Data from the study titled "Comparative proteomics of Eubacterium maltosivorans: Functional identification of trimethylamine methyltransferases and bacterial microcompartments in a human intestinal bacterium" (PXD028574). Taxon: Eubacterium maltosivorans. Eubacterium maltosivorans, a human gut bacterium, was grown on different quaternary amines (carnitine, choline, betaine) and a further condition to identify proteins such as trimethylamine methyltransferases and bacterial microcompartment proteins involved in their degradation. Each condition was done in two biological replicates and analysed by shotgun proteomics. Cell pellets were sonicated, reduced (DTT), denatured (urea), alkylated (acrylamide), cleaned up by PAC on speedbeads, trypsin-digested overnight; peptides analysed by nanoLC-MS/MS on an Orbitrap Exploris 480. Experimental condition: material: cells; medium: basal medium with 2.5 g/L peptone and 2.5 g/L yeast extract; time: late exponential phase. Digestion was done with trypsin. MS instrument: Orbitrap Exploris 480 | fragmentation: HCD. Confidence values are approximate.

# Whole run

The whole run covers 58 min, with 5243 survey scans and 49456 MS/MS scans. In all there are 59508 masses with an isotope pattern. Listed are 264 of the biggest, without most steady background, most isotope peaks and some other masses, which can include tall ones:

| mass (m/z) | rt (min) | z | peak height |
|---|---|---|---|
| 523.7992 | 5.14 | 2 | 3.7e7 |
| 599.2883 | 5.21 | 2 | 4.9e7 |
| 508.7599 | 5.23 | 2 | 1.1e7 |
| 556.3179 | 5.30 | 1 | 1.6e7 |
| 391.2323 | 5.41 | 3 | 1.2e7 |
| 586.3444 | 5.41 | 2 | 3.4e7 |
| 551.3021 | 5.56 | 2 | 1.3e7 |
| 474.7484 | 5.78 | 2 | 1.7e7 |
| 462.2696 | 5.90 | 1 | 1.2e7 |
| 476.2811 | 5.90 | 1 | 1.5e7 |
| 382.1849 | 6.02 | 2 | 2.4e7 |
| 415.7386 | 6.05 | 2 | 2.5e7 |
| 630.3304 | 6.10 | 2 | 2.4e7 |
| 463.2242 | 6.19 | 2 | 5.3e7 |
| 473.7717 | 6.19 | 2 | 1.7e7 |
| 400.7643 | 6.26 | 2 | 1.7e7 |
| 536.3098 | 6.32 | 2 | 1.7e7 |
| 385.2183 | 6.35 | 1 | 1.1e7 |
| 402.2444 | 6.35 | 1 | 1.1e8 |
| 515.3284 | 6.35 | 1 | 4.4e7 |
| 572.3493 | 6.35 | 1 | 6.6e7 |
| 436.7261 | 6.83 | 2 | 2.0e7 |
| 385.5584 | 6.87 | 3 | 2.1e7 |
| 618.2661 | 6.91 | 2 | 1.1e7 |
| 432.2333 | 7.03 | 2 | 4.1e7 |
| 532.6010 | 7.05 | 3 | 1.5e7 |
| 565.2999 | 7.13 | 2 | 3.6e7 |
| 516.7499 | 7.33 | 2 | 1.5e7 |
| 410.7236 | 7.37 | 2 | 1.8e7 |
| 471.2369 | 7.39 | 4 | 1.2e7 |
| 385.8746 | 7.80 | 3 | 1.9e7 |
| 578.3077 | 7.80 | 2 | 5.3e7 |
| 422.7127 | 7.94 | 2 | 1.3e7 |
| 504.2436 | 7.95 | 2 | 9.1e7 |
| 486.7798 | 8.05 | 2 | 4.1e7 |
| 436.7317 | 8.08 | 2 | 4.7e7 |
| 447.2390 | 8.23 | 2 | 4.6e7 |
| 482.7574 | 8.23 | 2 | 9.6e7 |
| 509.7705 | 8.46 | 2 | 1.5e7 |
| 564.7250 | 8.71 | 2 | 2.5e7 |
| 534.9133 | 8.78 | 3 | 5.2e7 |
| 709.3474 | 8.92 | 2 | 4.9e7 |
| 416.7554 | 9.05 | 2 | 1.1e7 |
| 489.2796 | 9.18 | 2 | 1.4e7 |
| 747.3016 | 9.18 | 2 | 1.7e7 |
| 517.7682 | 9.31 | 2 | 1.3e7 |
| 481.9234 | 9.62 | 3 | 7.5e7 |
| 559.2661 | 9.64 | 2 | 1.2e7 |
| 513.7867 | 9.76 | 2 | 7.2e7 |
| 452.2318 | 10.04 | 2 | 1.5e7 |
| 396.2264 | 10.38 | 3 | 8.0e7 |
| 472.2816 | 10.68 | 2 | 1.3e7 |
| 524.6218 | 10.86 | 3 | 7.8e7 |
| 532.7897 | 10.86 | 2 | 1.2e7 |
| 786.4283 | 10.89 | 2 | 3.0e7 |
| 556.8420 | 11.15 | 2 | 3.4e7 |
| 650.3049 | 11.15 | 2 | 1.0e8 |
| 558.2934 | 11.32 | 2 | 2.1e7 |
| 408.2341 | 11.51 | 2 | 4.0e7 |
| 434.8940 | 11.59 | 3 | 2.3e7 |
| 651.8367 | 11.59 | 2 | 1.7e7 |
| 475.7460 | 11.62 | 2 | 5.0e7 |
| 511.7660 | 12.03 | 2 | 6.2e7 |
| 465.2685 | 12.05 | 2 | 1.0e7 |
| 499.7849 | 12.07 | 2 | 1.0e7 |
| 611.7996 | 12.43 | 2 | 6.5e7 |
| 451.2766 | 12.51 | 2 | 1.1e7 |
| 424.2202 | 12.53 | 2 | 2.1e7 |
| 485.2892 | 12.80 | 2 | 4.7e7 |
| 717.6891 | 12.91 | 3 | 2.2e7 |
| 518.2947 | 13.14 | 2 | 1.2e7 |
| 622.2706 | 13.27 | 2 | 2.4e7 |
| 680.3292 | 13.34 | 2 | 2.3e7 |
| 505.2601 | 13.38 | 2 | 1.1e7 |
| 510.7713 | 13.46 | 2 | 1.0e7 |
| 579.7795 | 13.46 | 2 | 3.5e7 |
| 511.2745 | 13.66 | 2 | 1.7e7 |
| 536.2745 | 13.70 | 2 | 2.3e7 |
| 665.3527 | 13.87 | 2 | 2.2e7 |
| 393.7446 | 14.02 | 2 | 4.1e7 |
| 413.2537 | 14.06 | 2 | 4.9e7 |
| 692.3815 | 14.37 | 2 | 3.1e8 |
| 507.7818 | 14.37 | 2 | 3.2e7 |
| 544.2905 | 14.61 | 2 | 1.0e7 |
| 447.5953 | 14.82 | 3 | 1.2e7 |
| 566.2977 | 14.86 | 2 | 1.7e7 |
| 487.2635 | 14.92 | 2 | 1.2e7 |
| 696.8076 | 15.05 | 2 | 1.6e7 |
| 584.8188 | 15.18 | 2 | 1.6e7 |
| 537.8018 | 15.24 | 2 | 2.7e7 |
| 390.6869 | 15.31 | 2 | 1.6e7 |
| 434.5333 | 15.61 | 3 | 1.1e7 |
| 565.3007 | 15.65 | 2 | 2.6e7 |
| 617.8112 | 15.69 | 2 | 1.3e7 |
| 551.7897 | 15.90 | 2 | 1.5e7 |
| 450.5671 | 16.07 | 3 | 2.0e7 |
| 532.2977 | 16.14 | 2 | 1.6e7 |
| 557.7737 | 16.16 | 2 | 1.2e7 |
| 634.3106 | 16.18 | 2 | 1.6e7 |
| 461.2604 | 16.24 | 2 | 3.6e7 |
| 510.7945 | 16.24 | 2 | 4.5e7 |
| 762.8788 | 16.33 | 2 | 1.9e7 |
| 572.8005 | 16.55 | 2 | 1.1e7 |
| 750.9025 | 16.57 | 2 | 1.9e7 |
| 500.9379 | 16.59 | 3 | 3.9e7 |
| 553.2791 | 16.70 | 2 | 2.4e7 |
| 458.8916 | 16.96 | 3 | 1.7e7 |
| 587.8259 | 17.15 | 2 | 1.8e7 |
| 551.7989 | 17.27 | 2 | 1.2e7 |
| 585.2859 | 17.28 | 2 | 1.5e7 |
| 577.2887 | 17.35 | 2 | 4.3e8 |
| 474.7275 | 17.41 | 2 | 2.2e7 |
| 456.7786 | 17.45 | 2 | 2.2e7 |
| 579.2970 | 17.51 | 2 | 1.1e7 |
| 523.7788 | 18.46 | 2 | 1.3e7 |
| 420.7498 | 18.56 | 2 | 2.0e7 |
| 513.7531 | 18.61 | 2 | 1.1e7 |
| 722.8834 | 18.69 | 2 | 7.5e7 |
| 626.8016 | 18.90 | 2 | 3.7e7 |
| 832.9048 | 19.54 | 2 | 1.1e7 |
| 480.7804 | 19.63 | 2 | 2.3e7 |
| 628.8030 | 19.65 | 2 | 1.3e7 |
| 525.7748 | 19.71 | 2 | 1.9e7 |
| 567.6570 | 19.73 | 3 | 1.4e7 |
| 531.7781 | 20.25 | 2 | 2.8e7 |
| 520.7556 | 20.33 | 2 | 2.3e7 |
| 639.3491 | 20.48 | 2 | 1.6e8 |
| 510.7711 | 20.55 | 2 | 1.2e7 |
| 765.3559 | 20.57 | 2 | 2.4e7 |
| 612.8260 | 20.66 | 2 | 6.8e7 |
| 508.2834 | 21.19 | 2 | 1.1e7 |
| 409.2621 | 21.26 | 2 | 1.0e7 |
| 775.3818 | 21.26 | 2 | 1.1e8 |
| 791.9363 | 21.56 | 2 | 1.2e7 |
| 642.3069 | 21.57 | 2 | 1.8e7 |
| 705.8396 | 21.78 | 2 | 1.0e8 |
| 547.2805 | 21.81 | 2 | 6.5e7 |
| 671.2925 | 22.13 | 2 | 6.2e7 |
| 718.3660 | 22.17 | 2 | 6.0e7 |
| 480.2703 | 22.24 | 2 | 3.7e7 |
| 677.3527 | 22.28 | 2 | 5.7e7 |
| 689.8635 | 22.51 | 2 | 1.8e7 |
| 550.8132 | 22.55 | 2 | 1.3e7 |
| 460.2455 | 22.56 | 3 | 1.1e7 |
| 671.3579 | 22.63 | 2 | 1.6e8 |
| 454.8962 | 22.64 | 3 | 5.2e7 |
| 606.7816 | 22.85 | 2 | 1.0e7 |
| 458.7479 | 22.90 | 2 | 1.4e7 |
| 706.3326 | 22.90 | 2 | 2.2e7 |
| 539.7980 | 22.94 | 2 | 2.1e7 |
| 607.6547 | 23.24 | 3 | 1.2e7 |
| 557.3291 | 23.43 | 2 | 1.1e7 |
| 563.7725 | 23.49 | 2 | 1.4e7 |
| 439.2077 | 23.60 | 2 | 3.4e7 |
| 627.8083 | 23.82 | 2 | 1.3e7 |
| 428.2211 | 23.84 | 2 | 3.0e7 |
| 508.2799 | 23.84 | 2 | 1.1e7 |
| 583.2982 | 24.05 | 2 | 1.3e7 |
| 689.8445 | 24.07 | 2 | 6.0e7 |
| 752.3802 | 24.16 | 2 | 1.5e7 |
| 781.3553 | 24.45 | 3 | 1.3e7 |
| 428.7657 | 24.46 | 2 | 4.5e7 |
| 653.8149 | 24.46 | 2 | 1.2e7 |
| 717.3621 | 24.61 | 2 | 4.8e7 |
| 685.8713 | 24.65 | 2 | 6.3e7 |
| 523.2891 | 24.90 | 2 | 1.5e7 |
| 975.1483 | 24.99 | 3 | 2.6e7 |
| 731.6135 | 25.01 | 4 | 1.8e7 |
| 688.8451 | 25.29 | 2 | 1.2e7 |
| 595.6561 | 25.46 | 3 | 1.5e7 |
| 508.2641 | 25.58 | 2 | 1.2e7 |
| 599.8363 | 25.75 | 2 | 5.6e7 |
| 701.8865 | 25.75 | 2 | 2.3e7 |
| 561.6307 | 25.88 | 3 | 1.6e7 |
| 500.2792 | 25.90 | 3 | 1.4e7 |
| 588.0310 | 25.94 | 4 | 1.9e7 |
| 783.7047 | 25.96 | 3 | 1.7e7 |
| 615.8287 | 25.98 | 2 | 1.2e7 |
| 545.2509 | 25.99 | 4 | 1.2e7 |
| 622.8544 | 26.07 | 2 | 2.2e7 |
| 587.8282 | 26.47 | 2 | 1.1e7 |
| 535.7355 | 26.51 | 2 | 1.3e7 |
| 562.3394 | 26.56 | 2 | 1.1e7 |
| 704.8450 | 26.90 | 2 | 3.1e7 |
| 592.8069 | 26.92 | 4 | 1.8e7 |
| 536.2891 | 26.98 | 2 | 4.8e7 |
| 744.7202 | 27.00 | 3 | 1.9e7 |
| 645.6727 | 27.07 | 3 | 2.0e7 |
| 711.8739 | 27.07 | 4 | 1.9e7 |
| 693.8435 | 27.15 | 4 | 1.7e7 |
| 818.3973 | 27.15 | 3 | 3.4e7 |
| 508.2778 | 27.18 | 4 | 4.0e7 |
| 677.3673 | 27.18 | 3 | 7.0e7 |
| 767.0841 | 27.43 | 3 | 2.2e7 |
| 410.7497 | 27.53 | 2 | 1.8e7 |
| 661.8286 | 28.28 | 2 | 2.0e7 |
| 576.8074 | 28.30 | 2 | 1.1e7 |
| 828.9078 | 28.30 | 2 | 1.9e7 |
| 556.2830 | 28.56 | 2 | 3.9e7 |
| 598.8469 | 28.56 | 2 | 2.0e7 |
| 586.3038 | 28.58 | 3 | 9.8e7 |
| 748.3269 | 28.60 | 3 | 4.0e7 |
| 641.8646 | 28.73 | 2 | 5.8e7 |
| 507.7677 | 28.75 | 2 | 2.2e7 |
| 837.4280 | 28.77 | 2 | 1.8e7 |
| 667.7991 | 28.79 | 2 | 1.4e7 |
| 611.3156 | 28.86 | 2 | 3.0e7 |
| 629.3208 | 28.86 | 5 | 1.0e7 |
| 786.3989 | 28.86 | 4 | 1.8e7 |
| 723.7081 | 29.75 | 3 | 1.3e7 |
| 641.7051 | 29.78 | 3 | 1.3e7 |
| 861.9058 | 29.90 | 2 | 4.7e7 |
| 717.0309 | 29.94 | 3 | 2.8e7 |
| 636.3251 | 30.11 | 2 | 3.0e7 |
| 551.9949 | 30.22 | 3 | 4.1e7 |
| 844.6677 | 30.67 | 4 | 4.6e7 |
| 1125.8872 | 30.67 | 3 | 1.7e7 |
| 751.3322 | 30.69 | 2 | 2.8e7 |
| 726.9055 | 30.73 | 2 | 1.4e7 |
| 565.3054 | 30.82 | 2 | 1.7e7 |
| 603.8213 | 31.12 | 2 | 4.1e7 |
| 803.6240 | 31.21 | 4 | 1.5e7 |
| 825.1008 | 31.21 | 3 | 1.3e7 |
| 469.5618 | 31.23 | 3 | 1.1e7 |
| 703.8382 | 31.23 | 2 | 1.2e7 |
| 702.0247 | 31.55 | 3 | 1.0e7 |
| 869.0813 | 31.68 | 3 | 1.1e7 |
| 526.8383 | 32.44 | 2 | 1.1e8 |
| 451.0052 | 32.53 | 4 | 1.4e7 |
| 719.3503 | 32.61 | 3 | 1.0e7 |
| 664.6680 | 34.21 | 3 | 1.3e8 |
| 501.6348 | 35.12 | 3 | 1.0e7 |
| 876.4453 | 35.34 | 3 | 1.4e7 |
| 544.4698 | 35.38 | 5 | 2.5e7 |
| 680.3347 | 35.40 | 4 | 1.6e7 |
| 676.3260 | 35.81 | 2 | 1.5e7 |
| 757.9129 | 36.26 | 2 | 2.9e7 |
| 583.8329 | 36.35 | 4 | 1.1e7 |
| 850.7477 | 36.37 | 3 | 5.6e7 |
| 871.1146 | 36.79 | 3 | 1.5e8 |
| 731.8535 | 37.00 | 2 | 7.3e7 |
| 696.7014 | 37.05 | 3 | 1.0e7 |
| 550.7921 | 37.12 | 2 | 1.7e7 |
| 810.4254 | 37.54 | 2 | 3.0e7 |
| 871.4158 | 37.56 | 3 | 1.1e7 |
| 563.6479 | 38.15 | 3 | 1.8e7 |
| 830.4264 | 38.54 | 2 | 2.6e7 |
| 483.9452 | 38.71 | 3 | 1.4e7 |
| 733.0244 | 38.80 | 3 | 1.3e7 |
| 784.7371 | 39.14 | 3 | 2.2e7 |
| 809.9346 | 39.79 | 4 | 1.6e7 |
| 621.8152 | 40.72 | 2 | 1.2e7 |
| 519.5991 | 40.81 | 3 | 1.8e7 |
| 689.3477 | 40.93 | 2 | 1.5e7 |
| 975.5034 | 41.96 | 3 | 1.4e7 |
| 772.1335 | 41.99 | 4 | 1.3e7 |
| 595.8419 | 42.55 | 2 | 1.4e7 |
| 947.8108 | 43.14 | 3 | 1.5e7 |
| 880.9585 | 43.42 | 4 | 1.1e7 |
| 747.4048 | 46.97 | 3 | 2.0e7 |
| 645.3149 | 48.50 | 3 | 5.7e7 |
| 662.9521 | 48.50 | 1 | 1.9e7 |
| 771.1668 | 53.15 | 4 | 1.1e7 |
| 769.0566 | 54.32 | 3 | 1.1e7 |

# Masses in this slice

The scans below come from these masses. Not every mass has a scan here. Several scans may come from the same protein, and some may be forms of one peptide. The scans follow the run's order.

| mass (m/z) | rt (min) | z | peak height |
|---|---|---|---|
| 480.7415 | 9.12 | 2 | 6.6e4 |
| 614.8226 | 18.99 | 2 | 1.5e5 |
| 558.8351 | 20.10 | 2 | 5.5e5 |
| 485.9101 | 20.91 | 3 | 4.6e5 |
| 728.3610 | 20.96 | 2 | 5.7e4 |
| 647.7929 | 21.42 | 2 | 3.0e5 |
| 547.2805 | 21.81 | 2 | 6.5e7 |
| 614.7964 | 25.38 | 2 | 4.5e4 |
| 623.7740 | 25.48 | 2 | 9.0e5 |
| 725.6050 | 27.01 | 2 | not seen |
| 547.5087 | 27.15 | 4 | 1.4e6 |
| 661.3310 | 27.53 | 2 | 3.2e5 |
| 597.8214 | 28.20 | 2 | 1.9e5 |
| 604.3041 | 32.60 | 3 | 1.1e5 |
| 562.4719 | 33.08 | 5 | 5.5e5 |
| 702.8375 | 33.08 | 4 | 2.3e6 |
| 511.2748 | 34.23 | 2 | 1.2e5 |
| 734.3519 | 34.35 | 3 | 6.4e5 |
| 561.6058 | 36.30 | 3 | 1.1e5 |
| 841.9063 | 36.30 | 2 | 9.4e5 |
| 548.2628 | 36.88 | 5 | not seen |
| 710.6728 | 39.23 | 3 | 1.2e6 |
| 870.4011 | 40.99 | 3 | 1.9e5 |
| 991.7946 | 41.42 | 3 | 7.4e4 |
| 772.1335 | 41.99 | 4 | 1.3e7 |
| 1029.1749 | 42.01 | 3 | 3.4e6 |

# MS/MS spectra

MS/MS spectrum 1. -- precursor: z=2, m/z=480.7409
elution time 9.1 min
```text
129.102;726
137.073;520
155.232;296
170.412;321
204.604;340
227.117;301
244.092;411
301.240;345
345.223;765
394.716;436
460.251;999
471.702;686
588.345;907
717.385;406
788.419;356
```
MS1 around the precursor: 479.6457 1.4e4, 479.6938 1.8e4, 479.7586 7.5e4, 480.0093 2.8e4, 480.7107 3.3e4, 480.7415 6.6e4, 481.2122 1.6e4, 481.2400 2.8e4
Identified fragments: y(3) = 345.223 | y(4) = 460.251 | y(5) = 588.345 | y(6) = 717.385 | y(7) = 788.419 | y(7)(2+) = 394.716 | b(3) = 244.092
Assignment: GDAEKDIGR (99%)

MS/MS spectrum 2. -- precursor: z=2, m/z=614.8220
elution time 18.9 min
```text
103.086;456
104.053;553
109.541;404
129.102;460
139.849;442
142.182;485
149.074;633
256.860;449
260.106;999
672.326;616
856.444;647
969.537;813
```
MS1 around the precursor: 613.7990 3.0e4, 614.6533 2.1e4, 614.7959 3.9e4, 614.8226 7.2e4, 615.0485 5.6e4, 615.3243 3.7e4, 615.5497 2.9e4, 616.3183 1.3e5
Identified fragments: y(10) = 856.444 | y(11) = 969.537 | b(2) = 260.106 | b(6) = 672.326 | y(1)-18 = 129.102 | immonium M = 104.053
Assignment: MQIAIDGPAGAGK (90%)

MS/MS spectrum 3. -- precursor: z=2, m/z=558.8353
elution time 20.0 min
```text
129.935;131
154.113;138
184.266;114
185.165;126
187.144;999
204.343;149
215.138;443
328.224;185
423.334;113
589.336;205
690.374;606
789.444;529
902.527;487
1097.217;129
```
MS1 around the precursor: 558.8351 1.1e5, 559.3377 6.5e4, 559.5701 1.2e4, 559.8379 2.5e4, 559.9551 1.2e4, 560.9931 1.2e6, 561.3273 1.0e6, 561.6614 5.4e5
Identified fragments: y(7) = 589.336 | y(8) = 690.374 | y(9) = 789.444 | y(10) = 902.527 | b(2) = 215.138 | b(3) = 328.224 | a(2) = 187.144
Assignment: TIIVTGLSGAGK (90%)

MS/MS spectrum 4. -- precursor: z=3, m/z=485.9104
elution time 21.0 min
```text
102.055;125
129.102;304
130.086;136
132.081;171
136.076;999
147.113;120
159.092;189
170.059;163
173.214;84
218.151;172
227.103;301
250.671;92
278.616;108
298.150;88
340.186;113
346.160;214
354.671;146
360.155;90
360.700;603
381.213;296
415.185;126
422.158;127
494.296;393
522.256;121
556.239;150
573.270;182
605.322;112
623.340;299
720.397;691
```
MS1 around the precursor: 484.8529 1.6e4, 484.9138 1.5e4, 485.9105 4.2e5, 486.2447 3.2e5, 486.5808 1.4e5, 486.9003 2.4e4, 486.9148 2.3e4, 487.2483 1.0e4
Identified fragments: y(1) = 147.113 | y(2) = 218.151 | y(3) = 381.213 | y(4) = 494.296 | y(5) = 623.340 | y(6) = 720.397 | y(6)(2+) = 360.700 | b(4) = 573.270 | y(1)-18 = 129.102 | y(1)-17 = 130.086 | y(5)-18 = 605.322 | b(2)-17 = 298.150 | b(4)-17 = 556.239 | b(5)-17(2+) = 360.155 | internal-PE = 227.103 | internal-PEL = 340.186 | internal-EEY = 422.158 | immonium E = 102.055 | immonium Y = 136.076 | immonium W = 159.092
Assignment: WKEEYPELYAK (99%)

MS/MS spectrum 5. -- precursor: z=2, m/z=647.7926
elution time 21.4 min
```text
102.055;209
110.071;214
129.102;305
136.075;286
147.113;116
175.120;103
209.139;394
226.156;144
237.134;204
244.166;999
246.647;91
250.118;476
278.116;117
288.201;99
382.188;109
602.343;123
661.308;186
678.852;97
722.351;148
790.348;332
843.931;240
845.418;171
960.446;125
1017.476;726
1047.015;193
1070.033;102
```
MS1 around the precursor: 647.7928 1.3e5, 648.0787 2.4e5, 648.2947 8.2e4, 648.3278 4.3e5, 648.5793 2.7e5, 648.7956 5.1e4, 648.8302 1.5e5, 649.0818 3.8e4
Identified fragments: y(1) = 175.120 | y(2) = 288.201 | y(4) = 602.343 | y(6) = 845.418 | y(7) = 960.446 | y(8) = 1017.476 | b(2) = 278.116 | a(2) = 250.118 | immonium E = 102.055 | immonium Y = 136.075
Assignment: NYGDNEQWLR (95%)

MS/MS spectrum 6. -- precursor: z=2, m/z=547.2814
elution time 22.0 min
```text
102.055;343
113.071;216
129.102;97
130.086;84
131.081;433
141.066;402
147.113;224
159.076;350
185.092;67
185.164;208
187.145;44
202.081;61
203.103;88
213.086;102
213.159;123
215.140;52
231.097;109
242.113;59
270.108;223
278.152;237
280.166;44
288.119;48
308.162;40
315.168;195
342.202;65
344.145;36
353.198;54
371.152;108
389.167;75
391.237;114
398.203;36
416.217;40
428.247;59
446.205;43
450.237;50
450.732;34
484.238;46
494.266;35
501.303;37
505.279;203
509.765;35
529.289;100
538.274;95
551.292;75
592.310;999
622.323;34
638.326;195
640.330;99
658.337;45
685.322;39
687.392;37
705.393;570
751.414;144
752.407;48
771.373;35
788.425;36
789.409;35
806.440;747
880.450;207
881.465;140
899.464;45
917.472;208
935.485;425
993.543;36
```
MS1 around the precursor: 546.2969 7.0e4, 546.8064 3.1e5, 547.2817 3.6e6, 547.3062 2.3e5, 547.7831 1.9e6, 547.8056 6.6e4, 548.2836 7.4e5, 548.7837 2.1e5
Identified fragments: y(1) = 147.113 | y(2) = 278.152 | y(3) = 391.237 | y(4) = 505.279 | y(5) = 592.310 | y(6) = 705.393 | y(6)(2+) = 353.198 | y(7) = 806.440 | y(8) = 935.485 | b(2) = 159.076 | b(3) = 288.119 | b(4) = 389.167 | y(1)-18 = 129.102 | y(1)-17 = 130.086 | y(7)-18 = 788.425 | y(7)-17 = 789.409 | y(8)-18 = 917.472 | y(9)-18(2+) = 509.765 | b(2)-18 = 141.066 | b(3)-18 = 270.108 | b(4)-18 = 371.152 | b(5)-18 = 484.238 | a(2) = 131.081 | parent-18(2+) = 538.274 | internal-TL-28 = 187.145 | internal-SN = 202.081 | internal-TE-28 = 203.103 | internal-TE-18 = 213.086 | internal-TL = 215.140 | internal-TE = 231.097 | internal-LSN = 315.168 | internal-LSNL = 428.247 | internal-SNLM = 446.205 | immonium E = 102.055
Assignment: GTETLSNLMK (99%)
Another precursor seems to contribute: VLEISGVGYR (2+, m/z 546.81): b(2) = 213.159 | b(3) = 342.202 | y(5) = 551.292 | y(6) = 638.326 | y(8) = 880.450

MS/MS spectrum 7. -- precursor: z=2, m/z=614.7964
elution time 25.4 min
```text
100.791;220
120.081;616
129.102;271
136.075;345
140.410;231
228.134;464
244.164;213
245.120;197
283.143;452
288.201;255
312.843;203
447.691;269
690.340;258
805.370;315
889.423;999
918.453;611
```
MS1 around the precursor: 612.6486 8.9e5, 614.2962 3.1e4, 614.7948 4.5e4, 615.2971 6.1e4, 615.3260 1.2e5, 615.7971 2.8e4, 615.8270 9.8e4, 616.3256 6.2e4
Identified fragments: y(6) = 690.340 | y(7) = 805.370 | y(8) = 918.453 | a(2) = 283.143 | immonium F = 120.081 | immonium Y = 136.075
Assignment: FYLDASIDER (90%)

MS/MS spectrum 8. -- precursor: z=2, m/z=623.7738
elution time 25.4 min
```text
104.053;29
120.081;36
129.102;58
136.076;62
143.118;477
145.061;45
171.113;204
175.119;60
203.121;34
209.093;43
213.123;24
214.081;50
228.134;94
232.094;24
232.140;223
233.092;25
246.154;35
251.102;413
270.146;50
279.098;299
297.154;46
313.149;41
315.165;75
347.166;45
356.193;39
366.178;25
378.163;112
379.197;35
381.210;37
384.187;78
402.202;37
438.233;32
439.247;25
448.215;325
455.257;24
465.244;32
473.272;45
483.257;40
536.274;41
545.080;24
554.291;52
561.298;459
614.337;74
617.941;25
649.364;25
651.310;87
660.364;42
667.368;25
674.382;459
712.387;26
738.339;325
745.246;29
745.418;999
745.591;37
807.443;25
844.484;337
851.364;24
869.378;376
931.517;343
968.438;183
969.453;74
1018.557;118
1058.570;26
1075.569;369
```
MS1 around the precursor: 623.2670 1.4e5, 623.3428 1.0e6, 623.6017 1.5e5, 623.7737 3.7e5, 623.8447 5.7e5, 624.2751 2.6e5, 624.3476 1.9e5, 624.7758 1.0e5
Identified fragments: y(1) = 175.119 | y(2) = 246.154 | y(5) = 651.310 | y(6) = 738.339 | y(7) = 869.378 | y(8) = 968.438 | b(2) = 279.098 | b(3) = 378.163 | y(7)-18 = 851.364 | a(2) = 251.102 | immonium M = 104.053 | immonium F = 120.081 | immonium Y = 136.076
Assignment: DYVMSFEEAR (99%)
Another precursor seems to contribute: GLGSSVALITDGR (2+, m/z 623.34): b(2) = 171.113 | b(3) = 228.134 | y(2) = 232.140 | b(4) = 315.165 | y(3) = 347.166 | y(4) = 448.215 | y(5) = 561.298 | y(6) = 674.382 | y(7) = 745.418 | y(8) = 844.484 | y(9) = 931.517 | y(11) = 1075.569

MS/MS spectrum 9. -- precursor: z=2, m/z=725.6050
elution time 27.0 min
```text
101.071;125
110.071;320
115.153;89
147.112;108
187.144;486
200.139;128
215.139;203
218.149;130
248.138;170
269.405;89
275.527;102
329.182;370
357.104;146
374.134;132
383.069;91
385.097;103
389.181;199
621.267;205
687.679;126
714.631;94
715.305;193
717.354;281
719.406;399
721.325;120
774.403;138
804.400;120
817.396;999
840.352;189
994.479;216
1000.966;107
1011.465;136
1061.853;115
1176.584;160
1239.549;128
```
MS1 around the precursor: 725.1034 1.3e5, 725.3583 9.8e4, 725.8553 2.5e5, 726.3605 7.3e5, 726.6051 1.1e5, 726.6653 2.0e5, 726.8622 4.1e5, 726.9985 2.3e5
Identified fragments: -
Assignment: unknown

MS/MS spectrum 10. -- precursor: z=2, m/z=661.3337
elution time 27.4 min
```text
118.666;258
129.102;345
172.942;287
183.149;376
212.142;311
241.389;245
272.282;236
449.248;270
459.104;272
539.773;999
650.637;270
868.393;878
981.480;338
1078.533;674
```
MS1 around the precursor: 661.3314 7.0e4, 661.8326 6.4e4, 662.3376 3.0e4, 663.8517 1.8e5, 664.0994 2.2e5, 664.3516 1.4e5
Identified fragments: y(7) = 868.393 | y(8) = 981.480 | y(9) = 1078.533 | y(9)(2+) = 539.773
Assignment: SGVPLAQSFMER (90%)

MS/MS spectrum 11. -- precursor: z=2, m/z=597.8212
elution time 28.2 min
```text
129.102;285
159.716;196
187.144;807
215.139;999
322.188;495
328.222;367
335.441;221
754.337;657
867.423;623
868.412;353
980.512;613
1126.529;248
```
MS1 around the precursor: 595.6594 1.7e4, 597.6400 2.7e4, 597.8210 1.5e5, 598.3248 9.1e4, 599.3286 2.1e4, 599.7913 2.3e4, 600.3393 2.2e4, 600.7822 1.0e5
Identified fragments: y(2) = 322.188 | y(6) = 754.337 | y(7) = 867.423 | y(8) = 980.512 | b(2) = 215.139 | b(3) = 328.222 | a(2) = 187.144
Assignment: TLLLSTEDFR (90%)

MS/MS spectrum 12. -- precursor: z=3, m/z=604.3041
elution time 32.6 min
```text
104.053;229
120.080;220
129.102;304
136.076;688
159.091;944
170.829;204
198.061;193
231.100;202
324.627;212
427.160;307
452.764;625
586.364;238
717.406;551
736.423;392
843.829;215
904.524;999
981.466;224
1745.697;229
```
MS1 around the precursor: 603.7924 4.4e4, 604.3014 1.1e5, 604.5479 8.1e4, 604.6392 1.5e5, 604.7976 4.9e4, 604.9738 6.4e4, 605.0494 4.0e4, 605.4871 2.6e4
Identified fragments: y(7) = 736.423 | y(9) = 904.524 | y(9)(2+) = 452.764 | y(1)-18 = 129.102 | b(3)-18 = 427.160 | a(2) = 231.100 | immonium F = 120.080 | immonium Y = 136.076 | immonium W = 159.091
Assignment: EEWADLYPAFAATAKK (60%) or something else (40%)

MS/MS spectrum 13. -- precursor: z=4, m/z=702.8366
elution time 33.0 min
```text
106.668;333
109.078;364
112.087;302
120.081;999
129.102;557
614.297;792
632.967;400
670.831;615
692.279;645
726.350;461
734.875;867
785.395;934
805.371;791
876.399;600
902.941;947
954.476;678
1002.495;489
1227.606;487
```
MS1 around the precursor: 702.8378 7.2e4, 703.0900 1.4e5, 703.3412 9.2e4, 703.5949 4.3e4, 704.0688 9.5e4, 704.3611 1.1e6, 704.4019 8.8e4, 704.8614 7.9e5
Identified fragments: y(8) = 954.476 | y(10) = 1227.606 | y(10)(2+) = 614.297 | y(11)(2+) = 670.831 | y(12)(2+) = 734.875 | y(13)(2+) = 785.395 | y(17)(2+) = 1002.495 | b(6) = 692.279 | b(7) = 805.371 | b(8) = 876.399 | y(12)-17(2+) = 726.350 | immonium R-17 = 112.087 | immonium F = 120.081
Assignment: KEGFDDIAESFTQIC[+71.0371]VAEKAHENR (35%) or something else (65%)

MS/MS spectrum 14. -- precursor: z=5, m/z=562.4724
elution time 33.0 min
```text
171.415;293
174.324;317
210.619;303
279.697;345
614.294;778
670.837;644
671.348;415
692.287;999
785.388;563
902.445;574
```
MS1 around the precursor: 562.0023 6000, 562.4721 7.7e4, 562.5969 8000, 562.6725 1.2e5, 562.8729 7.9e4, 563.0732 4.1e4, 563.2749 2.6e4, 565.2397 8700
Identified fragments: y(10)(2+) = 614.294 | y(11)(2+) = 670.837 | y(13)(2+) = 785.388 | y(15)(2+) = 902.445 | b(6) = 692.287
Assignment: KEGFDDIAESFTQIC[+71.0371]VAEKAHENR (35%) or something else (65%)

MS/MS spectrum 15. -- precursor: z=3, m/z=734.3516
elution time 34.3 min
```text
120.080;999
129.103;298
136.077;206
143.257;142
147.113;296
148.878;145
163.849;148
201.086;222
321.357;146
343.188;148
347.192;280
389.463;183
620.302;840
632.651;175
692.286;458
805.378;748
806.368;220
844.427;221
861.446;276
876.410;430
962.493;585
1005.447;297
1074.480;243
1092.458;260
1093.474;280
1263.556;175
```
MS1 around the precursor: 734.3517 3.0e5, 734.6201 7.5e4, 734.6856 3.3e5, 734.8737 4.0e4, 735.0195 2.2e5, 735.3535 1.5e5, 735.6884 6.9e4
Identified fragments: y(1) = 147.113 | y(3) = 347.192 | y(5) = 620.302 | y(7) = 861.446 | y(8) = 962.493 | b(6) = 692.286 | b(7) = 805.378 | b(8) = 876.410 | b(9) = 1005.447 | y(1)-18 = 129.103 | y(7)-17 = 844.427 | b(10)-18 = 1074.480 | internal-AE = 201.086 | immonium F = 120.080
Assignment: KEGFDDIAESFTQIC[+71.0371]VAEK (70%) or something else (30%)

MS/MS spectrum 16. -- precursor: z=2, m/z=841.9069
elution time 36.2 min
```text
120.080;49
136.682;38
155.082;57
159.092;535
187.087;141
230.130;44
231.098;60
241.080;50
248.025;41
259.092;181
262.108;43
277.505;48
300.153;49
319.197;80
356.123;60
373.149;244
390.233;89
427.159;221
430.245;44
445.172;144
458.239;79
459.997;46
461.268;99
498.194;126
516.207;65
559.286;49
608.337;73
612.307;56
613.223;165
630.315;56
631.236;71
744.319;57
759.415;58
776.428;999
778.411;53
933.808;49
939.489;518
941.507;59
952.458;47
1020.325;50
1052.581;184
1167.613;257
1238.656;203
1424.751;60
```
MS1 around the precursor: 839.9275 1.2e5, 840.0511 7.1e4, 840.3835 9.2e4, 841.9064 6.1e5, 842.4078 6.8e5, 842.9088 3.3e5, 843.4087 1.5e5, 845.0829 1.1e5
Identified fragments: y(3) = 319.197 | y(4) = 390.233 | y(5) = 461.268 | y(6) = 608.337 | y(8) = 776.428 | y(9) = 939.489 | y(10) = 1052.581 | y(11) = 1167.613 | y(12) = 1238.656 | b(2) = 259.092 | b(3) = 445.172 | b(4) = 516.207 | b(5) = 631.236 | b(6) = 744.319 | y(8)-17 = 759.415 | b(2)-18 = 241.080 | b(3)-18 = 427.159 | b(4)-18 = 498.194 | b(5)-18 = 613.223 | a(2) = 231.098 | internal-ADL = 300.153 | internal-WAD = 373.149 | internal-PAFAA = 458.239 | internal-PAFAAT = 559.286 | immonium F = 120.080 | immonium W = 159.092
Assignment: EEWADLYPAFAATAK (99%)

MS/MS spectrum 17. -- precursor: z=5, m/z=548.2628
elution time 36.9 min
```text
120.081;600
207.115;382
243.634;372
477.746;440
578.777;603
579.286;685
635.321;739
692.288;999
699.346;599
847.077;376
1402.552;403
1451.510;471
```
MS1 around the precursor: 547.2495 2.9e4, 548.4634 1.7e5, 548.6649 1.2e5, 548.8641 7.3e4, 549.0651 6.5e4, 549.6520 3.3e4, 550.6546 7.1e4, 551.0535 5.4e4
Identified fragments: y(8)(2+) = 477.746 | y(10)(2+) = 578.777 | y(11)(2+) = 635.321 | y(12)(2+) = 699.346 | b(6) = 692.288 | immonium F = 120.081
Assignment: KEGFDDIAESFTQICVAEKAHENR (60%) or something else (40%)

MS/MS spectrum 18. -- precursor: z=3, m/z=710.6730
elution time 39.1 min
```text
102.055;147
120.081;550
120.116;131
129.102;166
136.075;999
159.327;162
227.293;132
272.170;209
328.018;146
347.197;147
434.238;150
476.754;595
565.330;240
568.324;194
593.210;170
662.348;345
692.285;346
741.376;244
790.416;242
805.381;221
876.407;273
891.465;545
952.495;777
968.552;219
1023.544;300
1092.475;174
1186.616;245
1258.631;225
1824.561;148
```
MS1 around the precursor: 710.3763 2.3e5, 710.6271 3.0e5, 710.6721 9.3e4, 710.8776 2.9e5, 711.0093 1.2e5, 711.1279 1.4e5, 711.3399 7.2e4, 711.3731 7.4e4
Identified fragments: y(3) = 347.197 | y(6) = 662.348 | y(7) = 790.416 | y(8) = 891.465 | b(6) = 692.285 | b(7) = 805.381 | b(8) = 876.407 | b(10) = 1092.475 | y(1)-18 = 129.102 | immonium E = 102.055 | immonium F = 120.081
Assignment: KEGFDDIAESFTQICVAEK (90%)

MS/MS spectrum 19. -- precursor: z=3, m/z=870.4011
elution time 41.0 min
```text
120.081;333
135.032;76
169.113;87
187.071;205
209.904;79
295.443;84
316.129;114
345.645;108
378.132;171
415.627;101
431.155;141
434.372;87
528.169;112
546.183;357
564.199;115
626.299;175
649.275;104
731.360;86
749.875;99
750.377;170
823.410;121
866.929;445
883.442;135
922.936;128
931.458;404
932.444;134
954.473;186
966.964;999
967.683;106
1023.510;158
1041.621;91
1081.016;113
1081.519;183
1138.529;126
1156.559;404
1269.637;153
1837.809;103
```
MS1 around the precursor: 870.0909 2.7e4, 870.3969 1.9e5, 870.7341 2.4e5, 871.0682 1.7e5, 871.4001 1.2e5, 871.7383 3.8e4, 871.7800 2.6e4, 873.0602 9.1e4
Identified fragments: y(5) = 626.299 | y(7) = 883.442 | y(8) = 954.473 | y(10) = 1156.559 | y(11) = 1269.637 | y(13)(2+) = 749.875 | y(14)(2+) = 823.410 | y(15)(2+) = 866.929 | y(16)(2+) = 931.458 | y(17)(2+) = 966.964 | y(18)(2+) = 1023.510 | y(19)(2+) = 1081.016 | y(20)(2+) = 1138.529 | b(2) = 187.071 | b(5) = 564.199 | y(16)-17(2+) = 922.936 | b(3)-18 = 316.129 | b(4)-18 = 431.155 | b(5)-18 = 546.183 | b(17)-18 = 1837.809 | internal-FDD = 378.132 | immonium F = 120.081 | y(13)(2+) 13C = 750.377 | y(19)(2+) 13C = 1081.519
Assignment: EGFDDIAESFTQICVAEKAHENR (99%)

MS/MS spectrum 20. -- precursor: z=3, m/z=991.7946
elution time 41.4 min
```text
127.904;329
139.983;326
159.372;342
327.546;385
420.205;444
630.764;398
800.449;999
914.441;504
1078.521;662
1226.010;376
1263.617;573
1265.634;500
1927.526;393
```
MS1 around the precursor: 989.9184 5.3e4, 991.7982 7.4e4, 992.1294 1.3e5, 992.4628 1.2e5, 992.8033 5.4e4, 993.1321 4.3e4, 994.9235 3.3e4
Identified fragments: y(4) = 420.205 | y(8) = 800.449 | y(10) = 1078.521 | y(12) = 1263.617
Assignment: YMAAELEGGEAMMLNVNADYPVALGDTK (60%) or something else (40%)

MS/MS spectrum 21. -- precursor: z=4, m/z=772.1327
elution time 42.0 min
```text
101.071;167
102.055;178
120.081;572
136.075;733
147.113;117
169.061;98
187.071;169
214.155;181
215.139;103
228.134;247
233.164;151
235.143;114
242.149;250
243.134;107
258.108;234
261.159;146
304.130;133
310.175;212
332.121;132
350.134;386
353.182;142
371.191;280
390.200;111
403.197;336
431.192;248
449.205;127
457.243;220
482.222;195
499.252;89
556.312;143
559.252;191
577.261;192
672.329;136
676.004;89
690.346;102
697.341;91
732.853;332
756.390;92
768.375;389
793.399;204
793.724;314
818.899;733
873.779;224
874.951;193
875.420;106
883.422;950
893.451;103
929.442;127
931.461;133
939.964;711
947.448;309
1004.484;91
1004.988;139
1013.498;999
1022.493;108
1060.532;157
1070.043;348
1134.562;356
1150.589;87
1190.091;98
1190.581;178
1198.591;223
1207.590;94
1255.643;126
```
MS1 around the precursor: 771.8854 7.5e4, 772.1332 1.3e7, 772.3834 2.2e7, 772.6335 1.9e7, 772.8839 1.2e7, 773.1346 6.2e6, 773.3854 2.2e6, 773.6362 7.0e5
Identified fragments: y(1) = 147.113 | y(2) = 310.175 | y(3) = 457.243 | y(4) = 556.312 | y(6) = 756.390 | y(7) = 893.451 | y(8) = 1022.493 | y(9) = 1150.589 | y(11)(2+) = 697.341 | y(12)(2+) = 732.853 | y(13)(2+) = 768.375 | y(14)(2+) = 818.899 | y(15)(2+) = 883.422 | y(16)(2+) = 939.964 | y(17)(2+) = 1013.498 | y(17)(3+) = 676.004 | y(18)(2+) = 1070.043 | y(19)(2+) = 1134.562 | y(20)(2+) = 1198.591 | b(2) = 187.071 | b(3) = 350.134 | b(4) = 449.205 | b(5) = 577.261 | b(6) = 690.346 | b(8) = 947.448 | b(9) = 1060.532 | b(10) = 1207.590 | y(8)-18 = 1004.484 | y(17)-17(2+) = 1004.988 | b(2)-18 = 169.061 | b(3)-18 = 332.121 | b(4)-18 = 431.192 | b(5)-18 = 559.252 | b(6)-18 = 672.329 | b(8)-18 = 929.442 | b(10)-17 = 1190.581 | a(1) = 102.055 | internal-QI-28 = 214.155 | internal-EI-28 = 215.139 | internal-VQ = 228.134 | internal-IF-28 = 233.164 | internal-QI = 242.149 | internal-EI = 243.134 | internal-QE = 258.108 | internal-IF = 261.159 | internal-IQE-18 = 353.182 | internal-IQE = 371.191 | internal-EIF = 390.200 | internal-QIQE = 499.252 | immonium Q = 101.071 | immonium F = 120.081 | immonium Y = 136.075
Assignment: EGYVQIQEIFLETAANEKEHAEVFYK (99%)

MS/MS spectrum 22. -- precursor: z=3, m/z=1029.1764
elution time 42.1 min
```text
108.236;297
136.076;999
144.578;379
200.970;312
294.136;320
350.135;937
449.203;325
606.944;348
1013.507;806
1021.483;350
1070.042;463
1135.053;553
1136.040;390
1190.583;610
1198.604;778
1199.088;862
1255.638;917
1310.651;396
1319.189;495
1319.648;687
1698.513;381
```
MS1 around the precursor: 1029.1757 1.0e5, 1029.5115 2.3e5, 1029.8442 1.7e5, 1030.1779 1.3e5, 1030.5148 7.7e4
Same neutral mass as scan 21, in a different charge state and at about the same time. The peaks in common include that scan's b(3), b(4), y(17)(2+), y(18)(2+) and y(20)(2+).
Identified fragments: y(17)(2+) = 1013.507 | y(18)(2+) = 1070.042 | y(20)(2+) = 1198.604 | y(22)(2+) = 1319.189 | b(3) = 350.135 | b(4) = 449.203 | y(22)-17(2+) = 1310.651 | b(10)-17 = 1190.583 | immonium Y = 136.076
Assignment: EGYVQIQEIFLETAANEKEHAEVFYK (60%) or something else (40%)

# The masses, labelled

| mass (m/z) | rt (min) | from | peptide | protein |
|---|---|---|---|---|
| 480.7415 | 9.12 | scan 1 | GDAEKDIGR | KR domain-containing protein (A0A4P9C7P3) |
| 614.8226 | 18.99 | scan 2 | MQIAIDGPAGAGK | cmk |
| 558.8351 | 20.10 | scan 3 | TIIVTGLSGAGK | RNase adapter RapZ (A0A4V1GLY0) |
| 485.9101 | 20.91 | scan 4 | WKEEYPELYAK | KR domain-containing protein (A0A4P9C7P3) |
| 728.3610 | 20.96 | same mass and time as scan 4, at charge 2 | WKEEYPELYAK | KR domain-containing protein (A0A4P9C7P3) |
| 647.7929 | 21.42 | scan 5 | NYGDNEQWLR | HD domain-containing protein (A0A4P9CDI3) |
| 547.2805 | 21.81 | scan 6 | GTETLSNLMK | Rubrerythrin family protein (A0A4P9CB56) |
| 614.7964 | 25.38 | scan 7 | FYLDASIDER | cmk |
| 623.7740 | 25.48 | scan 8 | DYVMSFEEAR | RNase adapter RapZ (A0A4V1GLY0) |
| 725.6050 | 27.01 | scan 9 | no label | - |
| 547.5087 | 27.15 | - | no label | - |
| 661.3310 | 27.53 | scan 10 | SGVPLAQSFMER | HD domain-containing protein (A0A4P9CDI3) |
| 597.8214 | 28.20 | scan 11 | TLLLSTEDFR | HD domain-containing protein (A0A4P9CDI3) |
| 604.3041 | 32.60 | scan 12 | EEWADLYPAFAATAKK (uncertain) | Rubrerythrin family protein (A0A4P9CB56), if the peptide is right |
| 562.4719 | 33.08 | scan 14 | KEGFDDIAESFTQIC[+71.0371]VAEKAHENR (only a guess) | Rubrerythrin family protein (A0A4P9CB56), if the peptide is right |
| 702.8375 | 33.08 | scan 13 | KEGFDDIAESFTQIC[+71.0371]VAEKAHENR (only a guess) | Rubrerythrin family protein (A0A4P9CB56), if the peptide is right |
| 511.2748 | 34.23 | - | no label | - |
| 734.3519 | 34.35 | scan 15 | KEGFDDIAESFTQIC[+71.0371]VAEK (uncertain) | Rubrerythrin family protein (A0A4P9CB56), if the peptide is right |
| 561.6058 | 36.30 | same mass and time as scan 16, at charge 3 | EEWADLYPAFAATAK | Rubrerythrin family protein (A0A4P9CB56) |
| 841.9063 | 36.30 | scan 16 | EEWADLYPAFAATAK | Rubrerythrin family protein (A0A4P9CB56) |
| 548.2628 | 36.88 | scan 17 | KEGFDDIAESFTQICVAEKAHENR (uncertain) | Rubrerythrin family protein (A0A4P9CB56), if the peptide is right |
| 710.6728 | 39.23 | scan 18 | KEGFDDIAESFTQICVAEK | Rubrerythrin family protein (A0A4P9CB56) |
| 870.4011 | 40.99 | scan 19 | EGFDDIAESFTQICVAEKAHENR | Rubrerythrin family protein (A0A4P9CB56) |
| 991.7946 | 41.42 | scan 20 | YMAAELEGGEAMMLNVNADYPVALGDTK (uncertain) | Rubrerythrin family protein (A0A4P9CB56), if the peptide is right |
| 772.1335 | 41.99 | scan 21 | EGYVQIQEIFLETAANEKEHAEVFYK | Rubrerythrin family protein (A0A4P9CB56) |
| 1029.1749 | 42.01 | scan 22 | EGYVQIQEIFLETAANEKEHAEVFYK (uncertain) | Rubrerythrin family protein (A0A4P9CB56), if the peptide is right |

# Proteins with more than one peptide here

- Scans 1 and 4: 2 peptides of KR domain-containing protein (CPZ25_009010, A0A4P9C7P3). These scans cover residues 195-205 and 216-224 of its 252 residues.
- Scans 2 and 7: 2 peptides of Cytidylate kinase (cmk, A0A2A5TA18). These scans cover residues 1-13 and 136-145 of its 219 residues.
- Scans 3 and 8: 2 peptides of RNase adapter RapZ (CPZ25_008430, A0A4V1GLY0). These scans cover residues 3-14 and 211-220 of its 290 residues.
- Scans 5, 10 and 11: 3 peptides of HD domain-containing protein (CPZ25_017220, A0A4P9CDI3). These scans cover residues 10-19, 103-114 and 180-189 of its 212 residues.
- Scans 6, 16, 18, 19 and 21: 5 peptides of Rubrerythrin family protein (CPZ25_016520, A0A4P9CB56). These scans cover residues 6-15, 37-62 and 102-140 of its 197 residues. Scans 12, 13, 14, 15, 17, 20 and 22 may belong here too.